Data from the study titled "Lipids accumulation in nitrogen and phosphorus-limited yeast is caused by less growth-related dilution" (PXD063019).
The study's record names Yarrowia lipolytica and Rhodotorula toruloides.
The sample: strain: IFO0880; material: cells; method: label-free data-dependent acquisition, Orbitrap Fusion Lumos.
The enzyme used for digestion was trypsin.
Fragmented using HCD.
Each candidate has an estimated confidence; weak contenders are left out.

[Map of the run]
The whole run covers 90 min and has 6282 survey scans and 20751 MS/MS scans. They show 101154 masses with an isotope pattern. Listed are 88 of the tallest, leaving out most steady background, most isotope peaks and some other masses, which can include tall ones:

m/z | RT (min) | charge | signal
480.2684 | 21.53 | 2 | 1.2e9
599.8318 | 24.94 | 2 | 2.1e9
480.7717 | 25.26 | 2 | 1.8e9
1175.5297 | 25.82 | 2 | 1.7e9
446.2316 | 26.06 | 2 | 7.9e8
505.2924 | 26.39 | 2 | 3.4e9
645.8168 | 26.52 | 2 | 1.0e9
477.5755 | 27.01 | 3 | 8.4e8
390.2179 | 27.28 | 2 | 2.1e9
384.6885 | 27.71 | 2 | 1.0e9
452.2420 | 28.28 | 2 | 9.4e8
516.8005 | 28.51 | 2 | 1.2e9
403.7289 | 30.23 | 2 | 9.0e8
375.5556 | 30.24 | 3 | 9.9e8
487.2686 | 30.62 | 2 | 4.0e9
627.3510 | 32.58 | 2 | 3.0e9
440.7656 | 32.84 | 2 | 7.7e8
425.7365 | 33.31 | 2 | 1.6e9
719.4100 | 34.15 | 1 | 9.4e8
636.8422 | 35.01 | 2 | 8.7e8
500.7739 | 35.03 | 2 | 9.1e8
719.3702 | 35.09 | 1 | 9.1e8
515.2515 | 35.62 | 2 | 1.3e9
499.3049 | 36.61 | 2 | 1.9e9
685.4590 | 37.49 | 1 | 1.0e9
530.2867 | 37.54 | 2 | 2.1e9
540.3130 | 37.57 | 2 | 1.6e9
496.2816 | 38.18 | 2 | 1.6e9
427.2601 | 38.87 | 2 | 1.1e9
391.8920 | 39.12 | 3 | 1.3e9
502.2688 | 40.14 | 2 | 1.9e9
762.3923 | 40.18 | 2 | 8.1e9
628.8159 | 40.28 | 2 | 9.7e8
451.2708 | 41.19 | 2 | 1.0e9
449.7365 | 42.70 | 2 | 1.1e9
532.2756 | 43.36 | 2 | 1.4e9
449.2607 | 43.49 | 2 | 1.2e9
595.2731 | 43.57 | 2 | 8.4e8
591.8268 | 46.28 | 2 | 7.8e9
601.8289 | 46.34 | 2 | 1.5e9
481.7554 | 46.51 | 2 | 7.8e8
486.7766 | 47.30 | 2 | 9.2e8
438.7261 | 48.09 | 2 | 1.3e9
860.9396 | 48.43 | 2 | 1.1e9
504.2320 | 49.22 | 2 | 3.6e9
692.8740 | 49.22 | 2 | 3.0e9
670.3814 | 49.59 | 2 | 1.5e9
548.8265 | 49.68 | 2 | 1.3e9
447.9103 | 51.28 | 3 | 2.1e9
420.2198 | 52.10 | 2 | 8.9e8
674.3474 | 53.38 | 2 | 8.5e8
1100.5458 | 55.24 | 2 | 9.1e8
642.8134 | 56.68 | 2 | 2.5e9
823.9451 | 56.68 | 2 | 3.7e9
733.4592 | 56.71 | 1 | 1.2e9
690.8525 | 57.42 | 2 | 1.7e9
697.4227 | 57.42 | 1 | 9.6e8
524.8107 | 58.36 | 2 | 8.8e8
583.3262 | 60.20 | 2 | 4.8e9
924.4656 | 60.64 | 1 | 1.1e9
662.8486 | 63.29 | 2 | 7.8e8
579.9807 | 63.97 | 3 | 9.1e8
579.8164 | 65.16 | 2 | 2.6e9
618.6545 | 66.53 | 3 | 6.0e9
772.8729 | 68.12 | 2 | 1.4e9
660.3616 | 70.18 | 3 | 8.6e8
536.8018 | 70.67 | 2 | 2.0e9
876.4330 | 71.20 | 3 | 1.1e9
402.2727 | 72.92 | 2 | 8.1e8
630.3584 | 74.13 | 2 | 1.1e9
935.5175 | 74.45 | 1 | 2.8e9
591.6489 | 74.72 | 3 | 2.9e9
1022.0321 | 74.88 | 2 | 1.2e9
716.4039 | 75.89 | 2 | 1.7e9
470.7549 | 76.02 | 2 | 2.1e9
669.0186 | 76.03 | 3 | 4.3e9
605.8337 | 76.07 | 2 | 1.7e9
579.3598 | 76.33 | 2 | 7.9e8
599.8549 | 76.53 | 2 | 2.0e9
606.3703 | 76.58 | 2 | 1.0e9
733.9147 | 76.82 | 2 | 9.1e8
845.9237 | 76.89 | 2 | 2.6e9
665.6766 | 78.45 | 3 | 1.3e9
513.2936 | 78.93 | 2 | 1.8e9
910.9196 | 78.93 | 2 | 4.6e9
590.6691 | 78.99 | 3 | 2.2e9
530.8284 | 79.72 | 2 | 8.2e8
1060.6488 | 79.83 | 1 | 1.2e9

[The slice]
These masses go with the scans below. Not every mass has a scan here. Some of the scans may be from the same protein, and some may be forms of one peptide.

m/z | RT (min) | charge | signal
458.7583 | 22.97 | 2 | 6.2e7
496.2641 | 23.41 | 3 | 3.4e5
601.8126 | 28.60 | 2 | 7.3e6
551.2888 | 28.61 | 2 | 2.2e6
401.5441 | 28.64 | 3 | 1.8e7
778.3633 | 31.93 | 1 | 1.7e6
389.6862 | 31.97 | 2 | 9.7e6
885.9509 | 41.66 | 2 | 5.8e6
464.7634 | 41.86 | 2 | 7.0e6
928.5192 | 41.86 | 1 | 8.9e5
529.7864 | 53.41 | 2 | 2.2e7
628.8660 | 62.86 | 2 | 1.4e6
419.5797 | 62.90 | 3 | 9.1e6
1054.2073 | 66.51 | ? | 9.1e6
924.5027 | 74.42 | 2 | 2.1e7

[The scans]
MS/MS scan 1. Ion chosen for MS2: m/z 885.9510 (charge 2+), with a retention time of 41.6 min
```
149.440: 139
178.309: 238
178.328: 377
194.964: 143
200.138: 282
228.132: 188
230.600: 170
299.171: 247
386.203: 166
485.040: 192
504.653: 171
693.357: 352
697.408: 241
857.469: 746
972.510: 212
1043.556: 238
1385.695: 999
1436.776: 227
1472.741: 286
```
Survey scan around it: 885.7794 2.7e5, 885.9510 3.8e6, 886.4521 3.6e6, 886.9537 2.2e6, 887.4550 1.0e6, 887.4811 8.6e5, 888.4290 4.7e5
Candidates, best first:
1. NLASPSASATSSPQLSPR (probable, 90%)
Identified fragments:
m/z 697.408: y6
m/z 972.510: y9
m/z 1043.556: y10
m/z 1385.695: y14
m/z 693.357: y14^2+
m/z 1472.741: y15
m/z 228.132: b2
m/z 299.171: b3
m/z 386.203: b4
m/z 200.138: a2

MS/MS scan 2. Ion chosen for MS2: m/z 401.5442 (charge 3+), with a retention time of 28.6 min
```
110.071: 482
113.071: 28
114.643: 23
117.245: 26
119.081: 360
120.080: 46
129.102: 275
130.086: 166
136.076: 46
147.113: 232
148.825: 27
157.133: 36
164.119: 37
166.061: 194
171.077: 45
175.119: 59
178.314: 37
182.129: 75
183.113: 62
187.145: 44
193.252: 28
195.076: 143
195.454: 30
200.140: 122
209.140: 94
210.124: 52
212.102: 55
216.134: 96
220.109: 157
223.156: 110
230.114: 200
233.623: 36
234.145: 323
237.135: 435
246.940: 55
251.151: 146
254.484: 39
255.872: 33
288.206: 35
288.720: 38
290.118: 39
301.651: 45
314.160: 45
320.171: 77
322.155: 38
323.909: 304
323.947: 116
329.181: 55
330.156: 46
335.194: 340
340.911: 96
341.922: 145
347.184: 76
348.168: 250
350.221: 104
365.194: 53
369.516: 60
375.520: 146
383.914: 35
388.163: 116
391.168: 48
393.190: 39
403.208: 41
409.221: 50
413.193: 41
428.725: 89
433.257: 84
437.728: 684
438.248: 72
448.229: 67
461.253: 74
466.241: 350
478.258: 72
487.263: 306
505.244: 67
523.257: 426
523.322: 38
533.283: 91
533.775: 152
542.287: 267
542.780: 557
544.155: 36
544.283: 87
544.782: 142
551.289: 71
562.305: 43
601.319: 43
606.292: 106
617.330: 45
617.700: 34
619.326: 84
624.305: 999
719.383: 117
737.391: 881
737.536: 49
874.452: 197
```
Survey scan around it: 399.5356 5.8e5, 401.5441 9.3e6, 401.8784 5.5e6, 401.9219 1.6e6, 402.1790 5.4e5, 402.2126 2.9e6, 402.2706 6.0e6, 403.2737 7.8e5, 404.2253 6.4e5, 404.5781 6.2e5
Candidates, best first:
1. TQVHITGMTSK (confident, 99%)
Identified fragments:
m/z 147.113: y1
m/z 234.145: y2
m/z 335.194: y3
m/z 523.257: y5
m/z 624.305: y6
m/z 874.452: y8
m/z 437.728: y8^2+
m/z 487.263: y9^2+
m/z 551.289: y10^2+
m/z 230.114: b2
m/z 329.181: b3
m/z 466.241: b4
m/z 233.623: b4^2+
m/z 737.391: b7
m/z 129.102: y1-H2O
m/z 130.086: y1-NH3
m/z 216.134: y2-H2O
m/z 505.244: y5-H2O
m/z 606.292: y6-H2O
m/z 428.725: y8-H2O^2+
m/z 478.258: y9-H2O^2+
m/z 542.287: y10-H2O^2+
m/z 542.780: y10-NH3^2+
m/z 212.102: b2-H2O
m/z 448.229: b4-H2O
m/z 562.305: b5-NH3
m/z 719.383: b7-H2O
m/z 438.248: a4
m/z 209.140: int(VH-CO)
m/z 223.156: int(HI-CO)
m/z 237.135: int(VH)
m/z 251.151: int(HI)
m/z 290.118: int(TGM)
m/z 350.221: int(VHI)
m/z 365.194: int(QVH)
m/z 391.168: int(TGMT)
m/z 409.221: int(HITG)
m/z 110.071: imm H

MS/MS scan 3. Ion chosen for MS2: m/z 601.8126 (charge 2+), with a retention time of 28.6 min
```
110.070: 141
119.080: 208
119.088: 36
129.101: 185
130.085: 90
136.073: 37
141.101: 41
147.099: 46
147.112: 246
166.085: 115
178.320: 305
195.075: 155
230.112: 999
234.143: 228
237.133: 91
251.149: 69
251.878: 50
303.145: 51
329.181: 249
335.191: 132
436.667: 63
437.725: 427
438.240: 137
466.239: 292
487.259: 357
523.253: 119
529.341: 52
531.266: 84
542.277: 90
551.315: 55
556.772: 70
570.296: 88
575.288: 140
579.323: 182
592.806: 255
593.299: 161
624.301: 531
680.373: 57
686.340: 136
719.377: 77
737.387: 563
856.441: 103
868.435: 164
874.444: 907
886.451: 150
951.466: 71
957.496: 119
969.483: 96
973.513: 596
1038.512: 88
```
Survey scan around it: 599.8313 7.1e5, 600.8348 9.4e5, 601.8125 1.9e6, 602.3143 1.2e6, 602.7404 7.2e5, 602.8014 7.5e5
The same neutral mass as scan 2, at another charge and at about the same time. Shared peaks include that scan's y1, y2, y3, y5, y6, y8, y8^2+ and y9^2+.
Candidates, best first:
1. TQVHITGMTSK (confident, 99%)
Identified fragments:
m/z 147.112: y1
m/z 234.143: y2
m/z 335.191: y3
m/z 523.253: y5
m/z 624.301: y6
m/z 874.444: y8
m/z 437.725: y8^2+
m/z 973.513: y9
m/z 487.259: y9^2+
m/z 230.112: b2
m/z 329.181: b3
m/z 466.239: b4
m/z 579.323: b5
m/z 680.373: b6
m/z 737.387: b7
m/z 868.435: b8
m/z 969.483: b9
m/z 129.101: y1-H2O
m/z 130.085: y1-NH3
m/z 856.441: y8-H2O
m/z 542.277: y10-H2O^2+
m/z 719.377: b7-H2O
m/z 951.466: b9-H2O
m/z 1038.512: b10-H2O
m/z 592.806: precursor-H2O^2+
m/z 593.299: precursor-NH3^2+
m/z 237.133: int(VH)
m/z 251.149: int(HI)
m/z 110.070: imm H

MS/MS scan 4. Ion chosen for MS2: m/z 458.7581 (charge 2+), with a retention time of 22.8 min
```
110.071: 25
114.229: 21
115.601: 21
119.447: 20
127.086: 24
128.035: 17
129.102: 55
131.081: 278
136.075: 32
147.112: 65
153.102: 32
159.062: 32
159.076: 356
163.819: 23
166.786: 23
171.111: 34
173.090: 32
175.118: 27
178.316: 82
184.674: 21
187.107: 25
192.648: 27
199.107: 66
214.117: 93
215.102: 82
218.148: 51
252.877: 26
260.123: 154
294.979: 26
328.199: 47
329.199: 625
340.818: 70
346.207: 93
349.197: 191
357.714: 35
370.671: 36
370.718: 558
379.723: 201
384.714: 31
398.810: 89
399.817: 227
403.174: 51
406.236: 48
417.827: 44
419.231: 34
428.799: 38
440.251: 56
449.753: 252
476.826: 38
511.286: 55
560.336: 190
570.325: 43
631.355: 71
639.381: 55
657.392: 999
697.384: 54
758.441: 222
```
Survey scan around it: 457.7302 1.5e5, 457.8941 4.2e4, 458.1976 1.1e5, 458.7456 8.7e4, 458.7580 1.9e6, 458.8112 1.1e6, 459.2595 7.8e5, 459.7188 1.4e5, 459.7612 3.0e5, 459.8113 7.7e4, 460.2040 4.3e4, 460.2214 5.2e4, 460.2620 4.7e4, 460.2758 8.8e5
Candidates, best first:
1. SATPTIQAK (probable, 90%)
Identified fragments:
m/z 147.112: y1
m/z 218.148: y2
m/z 346.207: y3
m/z 560.336: y5
m/z 657.392: y6
m/z 329.199: y6^2+
m/z 758.441: y7
m/z 379.723: y7^2+
m/z 159.076: b2
m/z 260.123: b3
m/z 129.102: y1-H2O
m/z 328.199: y3-H2O
m/z 639.381: y6-H2O
m/z 370.718: y7-H2O^2+
m/z 406.236: y8-H2O^2+
m/z 131.081: a2
m/z 449.753: precursor-H2O^2+
m/z 171.111: int(TP-CO)
m/z 173.090: int(AT)
m/z 199.107: int(TP)
m/z 440.251: int(PTIQ)
m/z 511.286: int(PTIQA)

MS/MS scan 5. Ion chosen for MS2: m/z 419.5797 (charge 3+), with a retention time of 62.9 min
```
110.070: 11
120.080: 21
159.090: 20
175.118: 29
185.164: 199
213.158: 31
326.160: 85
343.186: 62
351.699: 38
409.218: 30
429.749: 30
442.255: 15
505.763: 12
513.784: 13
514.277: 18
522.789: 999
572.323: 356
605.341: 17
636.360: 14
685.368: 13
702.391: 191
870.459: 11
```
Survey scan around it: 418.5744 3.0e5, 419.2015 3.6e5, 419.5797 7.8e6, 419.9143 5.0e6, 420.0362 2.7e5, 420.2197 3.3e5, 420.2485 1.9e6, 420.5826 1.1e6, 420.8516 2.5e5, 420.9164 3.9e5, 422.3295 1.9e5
Candidates, best first:
1. LVWRPPVFSR (confident, 99%)
Identified fragments:
m/z 175.118: y1
m/z 409.218: y3
m/z 605.341: y5
m/z 702.391: y6
m/z 351.699: y6^2+
m/z 429.749: y7^2+
m/z 522.789: y8^2+
m/z 572.323: y9^2+
m/z 213.158: b2
m/z 685.368: y6-NH3
m/z 343.186: y6-NH3^2+
m/z 513.784: y8-H2O^2+
m/z 514.277: y8-NH3^2+
m/z 185.164: a2
m/z 442.255: int(VWR)
m/z 120.080: imm F
m/z 159.090: imm W

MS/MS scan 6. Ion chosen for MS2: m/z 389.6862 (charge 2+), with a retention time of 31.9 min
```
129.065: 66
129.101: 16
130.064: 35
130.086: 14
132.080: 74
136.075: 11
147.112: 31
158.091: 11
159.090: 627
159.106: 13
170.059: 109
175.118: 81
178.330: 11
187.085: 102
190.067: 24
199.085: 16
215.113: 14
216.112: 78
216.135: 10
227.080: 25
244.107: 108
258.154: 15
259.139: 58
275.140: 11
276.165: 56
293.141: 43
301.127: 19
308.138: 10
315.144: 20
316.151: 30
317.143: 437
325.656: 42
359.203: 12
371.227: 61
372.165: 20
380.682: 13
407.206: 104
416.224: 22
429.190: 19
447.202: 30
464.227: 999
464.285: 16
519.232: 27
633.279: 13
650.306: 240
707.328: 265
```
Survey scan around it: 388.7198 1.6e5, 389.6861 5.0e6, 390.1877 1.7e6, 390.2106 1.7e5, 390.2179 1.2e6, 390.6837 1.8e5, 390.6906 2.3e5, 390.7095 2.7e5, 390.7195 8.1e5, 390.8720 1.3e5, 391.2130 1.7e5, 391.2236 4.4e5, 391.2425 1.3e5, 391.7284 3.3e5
Candidates, best first:
1. AGWGMTR (confident, 99%)
Identified fragments:
m/z 175.118: y1
m/z 276.165: y2
m/z 407.206: y3
m/z 464.227: y4
m/z 650.306: y5
m/z 325.656: y5^2+
m/z 707.328: y6
m/z 129.065: b2
m/z 315.144: b3
m/z 372.165: b4
m/z 158.091: y1-NH3
m/z 258.154: y2-H2O
m/z 259.139: y2-NH3
m/z 447.202: y4-NH3
m/z 633.279: y5-NH3
m/z 317.143: y5-NH3^2+
m/z 380.682: precursor-H2O^2+
m/z 216.112: int(GW-CO)
m/z 244.107: int(GW)
m/z 301.127: int(GWG)
m/z 159.090: imm W

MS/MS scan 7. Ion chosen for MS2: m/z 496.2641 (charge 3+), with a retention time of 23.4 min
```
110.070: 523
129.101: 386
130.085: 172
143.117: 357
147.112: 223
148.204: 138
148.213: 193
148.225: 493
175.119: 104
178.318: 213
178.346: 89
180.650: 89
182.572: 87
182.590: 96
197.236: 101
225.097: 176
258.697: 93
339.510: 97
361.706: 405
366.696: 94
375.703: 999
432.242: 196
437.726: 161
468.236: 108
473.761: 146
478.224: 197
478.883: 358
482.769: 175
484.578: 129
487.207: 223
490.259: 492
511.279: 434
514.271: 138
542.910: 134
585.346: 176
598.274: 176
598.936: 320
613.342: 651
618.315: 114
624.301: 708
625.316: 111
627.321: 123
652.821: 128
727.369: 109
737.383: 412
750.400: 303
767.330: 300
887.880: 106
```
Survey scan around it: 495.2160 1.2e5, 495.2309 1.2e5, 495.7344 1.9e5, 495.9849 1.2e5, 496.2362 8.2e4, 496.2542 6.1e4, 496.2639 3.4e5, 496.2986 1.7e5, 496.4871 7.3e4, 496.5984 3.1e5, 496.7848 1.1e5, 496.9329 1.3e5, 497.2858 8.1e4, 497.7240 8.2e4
Against scan 2, this peptide measures about 284.16 Da heavier. The peaks in common include scan 2's y1, y6 and y8^2+. Moved by the same mass, divided by the ion's charge: scan 2's b2 to 514.271 (b4 here), b3 to 613.342 (b5 here), b4 to 750.400 (b6 here), b4^2+ to 375.703 (b6^2+ here).
Candidates, best first:
1. QRTQVHITGMTSK (confident, 99%)
Identified fragments:
m/z 147.112: y1
m/z 624.301: y6
m/z 737.383: y7
m/z 437.726: y8^2+
m/z 514.271: b4
m/z 613.342: b5
m/z 750.400: b6
m/z 375.703: b6^2+
m/z 432.242: b7^2+
m/z 482.769: b8^2+
m/z 511.279: b9^2+
m/z 627.321: b11^2+
m/z 129.101: y1-H2O
m/z 130.085: y1-NH3
m/z 366.696: b6-H2O^2+
m/z 473.761: b8-H2O^2+
m/z 618.315: b11-H2O^2+
m/z 585.346: a5
m/z 490.259: precursor-H2O^3+
m/z 110.070: imm H

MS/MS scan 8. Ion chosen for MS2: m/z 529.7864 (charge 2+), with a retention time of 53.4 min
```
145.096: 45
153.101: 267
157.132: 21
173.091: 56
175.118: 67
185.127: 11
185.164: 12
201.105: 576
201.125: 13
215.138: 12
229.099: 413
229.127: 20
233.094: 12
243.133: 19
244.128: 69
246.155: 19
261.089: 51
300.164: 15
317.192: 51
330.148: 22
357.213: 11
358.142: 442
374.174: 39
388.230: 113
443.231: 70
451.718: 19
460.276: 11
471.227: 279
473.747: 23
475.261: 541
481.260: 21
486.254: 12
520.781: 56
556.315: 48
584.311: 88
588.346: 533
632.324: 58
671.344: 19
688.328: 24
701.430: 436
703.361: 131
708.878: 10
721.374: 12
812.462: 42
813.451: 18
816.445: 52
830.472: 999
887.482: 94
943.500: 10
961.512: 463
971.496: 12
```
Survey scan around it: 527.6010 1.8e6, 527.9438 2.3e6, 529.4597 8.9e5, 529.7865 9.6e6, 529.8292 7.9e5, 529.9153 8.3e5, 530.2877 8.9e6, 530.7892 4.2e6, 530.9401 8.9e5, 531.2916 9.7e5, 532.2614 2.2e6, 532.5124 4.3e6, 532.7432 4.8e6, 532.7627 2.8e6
Candidates, best first:
1. PMELLSAAAR (confident, 99%)
Identified fragments:
m/z 175.118: y1
m/z 246.155: y2
m/z 317.192: y3
m/z 388.230: y4
m/z 475.261: y5
m/z 588.346: y6
m/z 701.430: y7
m/z 830.472: y8
m/z 961.512: y9
m/z 481.260: y9^2+
m/z 229.099: b2
m/z 358.142: b3
m/z 471.227: b4
m/z 584.311: b5
m/z 671.344: b6
m/z 229.127: y2-NH3
m/z 300.164: y3-NH3
m/z 812.462: y8-H2O
m/z 813.451: y8-NH3
m/z 943.500: y9-H2O
m/z 201.105: a2
m/z 330.148: a3
m/z 443.231: a4
m/z 556.315: a5
m/z 520.781: precursor-H2O^2+
m/z 201.125: int(LS)
m/z 215.138: int(EL-CO)
m/z 233.094: int(ME-CO)
m/z 243.133: int(EL)
m/z 261.089: int(ME)
m/z 374.174: int(MEL)

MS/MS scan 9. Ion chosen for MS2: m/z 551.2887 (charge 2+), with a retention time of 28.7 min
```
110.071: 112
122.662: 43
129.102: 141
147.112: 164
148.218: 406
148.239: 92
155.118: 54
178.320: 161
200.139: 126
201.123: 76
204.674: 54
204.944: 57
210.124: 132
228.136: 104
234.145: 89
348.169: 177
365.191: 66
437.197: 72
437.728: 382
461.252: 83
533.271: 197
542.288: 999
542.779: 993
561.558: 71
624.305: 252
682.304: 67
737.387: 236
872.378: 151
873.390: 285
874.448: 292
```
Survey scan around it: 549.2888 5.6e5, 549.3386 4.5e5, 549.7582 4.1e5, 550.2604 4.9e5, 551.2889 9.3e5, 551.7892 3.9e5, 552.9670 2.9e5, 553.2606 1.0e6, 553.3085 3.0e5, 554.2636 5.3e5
Relative to scan 3, this peptide measures about 101.05 Da lighter. The two peak together, so the shorter may have broken off the longer in the ion source. Shared peaks include that scan's y1, y2, y6, y8 and y8^2+. Moved by the same mass: scan 3's b3 to 228.136 (b2 here), b4 to 365.191 (b3 here).
Candidates, best first:
1. QVHITGMTSK (confident, 99%)
Identified fragments:
m/z 147.112: y1
m/z 234.145: y2
m/z 624.305: y6
m/z 737.387: y7
m/z 874.448: y8
m/z 437.728: y8^2+
m/z 228.136: b2
m/z 365.191: b3
m/z 129.102: y1-H2O
m/z 210.124: b2-H2O
m/z 348.169: b3-NH3
m/z 461.252: b4-NH3
m/z 200.139: a2
m/z 542.288: precursor-H2O^2+
m/z 542.779: precursor-NH3^2+
m/z 110.071: imm H

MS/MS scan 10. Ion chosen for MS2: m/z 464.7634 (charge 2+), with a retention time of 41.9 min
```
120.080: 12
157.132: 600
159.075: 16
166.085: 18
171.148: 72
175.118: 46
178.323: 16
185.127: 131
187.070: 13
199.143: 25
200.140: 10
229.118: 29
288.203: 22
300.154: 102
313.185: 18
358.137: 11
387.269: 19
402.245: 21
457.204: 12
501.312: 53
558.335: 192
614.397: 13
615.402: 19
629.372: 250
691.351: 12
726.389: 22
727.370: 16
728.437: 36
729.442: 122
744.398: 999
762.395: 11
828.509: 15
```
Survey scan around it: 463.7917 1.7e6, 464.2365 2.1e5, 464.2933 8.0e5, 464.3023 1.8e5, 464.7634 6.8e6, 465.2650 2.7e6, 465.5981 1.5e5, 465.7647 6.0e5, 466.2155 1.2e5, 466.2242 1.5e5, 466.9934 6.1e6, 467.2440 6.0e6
Candidates, best first:
1. AIDAGNVLR (confident, 99%)
Identified fragments:
m/z 175.118: y1
m/z 288.203: y2
m/z 387.269: y3
m/z 501.312: y4
m/z 558.335: y5
m/z 629.372: y6
m/z 744.398: y7
m/z 185.127: b2
m/z 300.154: b3
m/z 726.389: y7-H2O
m/z 727.370: y7-NH3
m/z 157.132: a2
m/z 159.075: int(DA-CO)
m/z 187.070: int(DA)
m/z 229.118: int(ID)
m/z 358.137: int(DAGN)
Probably mixed in: VVNLVVQR (2+, m/z 463.79): b2 199.143, b3 313.185, y3 402.245, y5 614.397, y6 728.437

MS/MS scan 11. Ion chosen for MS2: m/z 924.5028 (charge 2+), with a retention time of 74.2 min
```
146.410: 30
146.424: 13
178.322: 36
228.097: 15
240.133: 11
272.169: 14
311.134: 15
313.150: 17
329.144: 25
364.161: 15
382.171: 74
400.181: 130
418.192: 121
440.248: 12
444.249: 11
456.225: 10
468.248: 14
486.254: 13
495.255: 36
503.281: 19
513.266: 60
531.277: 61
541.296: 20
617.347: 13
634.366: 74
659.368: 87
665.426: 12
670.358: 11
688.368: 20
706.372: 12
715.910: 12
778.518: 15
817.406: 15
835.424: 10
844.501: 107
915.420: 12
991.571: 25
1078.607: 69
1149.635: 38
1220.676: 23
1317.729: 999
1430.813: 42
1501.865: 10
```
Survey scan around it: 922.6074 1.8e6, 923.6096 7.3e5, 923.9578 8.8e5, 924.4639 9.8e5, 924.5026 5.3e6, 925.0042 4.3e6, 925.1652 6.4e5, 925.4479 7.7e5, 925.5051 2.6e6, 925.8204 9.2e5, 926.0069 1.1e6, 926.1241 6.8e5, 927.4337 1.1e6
Candidates, best first:
1. SSATAIPAASFPLPPPAPR (confident, 99%)
Identified fragments:
m/z 272.169: y2
m/z 634.366: y6
m/z 844.501: y8
m/z 991.571: y9
m/z 1078.607: y10
m/z 1149.635: y11
m/z 1220.676: y12
m/z 1317.729: y13
m/z 659.368: y13^2+
m/z 1430.813: y14
m/z 715.910: y14^2+
m/z 418.192: b5
m/z 531.277: b6
m/z 228.097: b3-H2O
m/z 329.144: b4-H2O
m/z 400.181: b5-H2O
m/z 513.266: b6-H2O
m/z 503.281: a6
m/z 240.133: int(PAA)

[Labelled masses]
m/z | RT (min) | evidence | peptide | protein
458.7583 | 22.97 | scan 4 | SATPTIQAK | CCR4-NOT transcription complex subunit 4 (A0A2T0ADJ2)
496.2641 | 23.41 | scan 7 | QRTQVHITGMTSK | CCR4-NOT transcription complex subunit 4 (A0A2T0ADJ2)
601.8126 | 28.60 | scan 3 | TQVHITGMTSK | CCR4-NOT transcription complex subunit 4 (A0A2T0ADJ2)
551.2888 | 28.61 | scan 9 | QVHITGMTSK | CCR4-NOT transcription complex subunit 4 (A0A2T0ADJ2)
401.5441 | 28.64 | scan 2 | TQVHITGMTSK | CCR4-NOT transcription complex subunit 4 (A0A2T0ADJ2)
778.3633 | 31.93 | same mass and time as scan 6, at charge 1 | AGWGMTR | CCR4-NOT transcription complex subunit 4 (A0A2T0ADJ2)
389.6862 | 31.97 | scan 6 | AGWGMTR | CCR4-NOT transcription complex subunit 4 (A0A2T0ADJ2)
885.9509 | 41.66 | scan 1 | NLASPSASATSSPQLSPR | CCR4-NOT transcription complex subunit 4 (A0A2T0ADJ2)
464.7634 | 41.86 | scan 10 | AIDAGNVLR | histone acetyltransferase (A0A0K3CCH7)
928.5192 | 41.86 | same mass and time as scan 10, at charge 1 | AIDAGNVLR | histone acetyltransferase (A0A0K3CCH7)
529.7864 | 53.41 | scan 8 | PMELLSAAAR | CCR4-NOT transcription complex subunit 4 (A0A2T0ADJ2)
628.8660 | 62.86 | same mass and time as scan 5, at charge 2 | LVWRPPVFSR | histone acetyltransferase (A0A0K3CCH7)
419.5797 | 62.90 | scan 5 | LVWRPPVFSR | histone acetyltransferase (A0A0K3CCH7)
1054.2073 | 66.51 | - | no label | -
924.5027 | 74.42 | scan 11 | SSATAIPAASFPLPPPAPR | CCR4-NOT transcription complex subunit 4 (A0A2T0ADJ2)

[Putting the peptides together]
- Scans 1, 2, 3, 4, 6, 7, 8, 9 and 11: 8 peptides of CCR4-NOT transcription complex subunit 4 (AAT19DRAFT_13089, A0A2T0ADJ2). These scans cover residues 288-300, 379-385, 435-443, 729-738, 809-826 and 883-901 of its 1042 residues.
- Scans 5 and 10: 2 peptides of histone acetyltransferase (FGENESH: predicted gene_3.577, A0A0K3CCH7). These scans cover residues 184-192 and 554-563 of its 570 residues.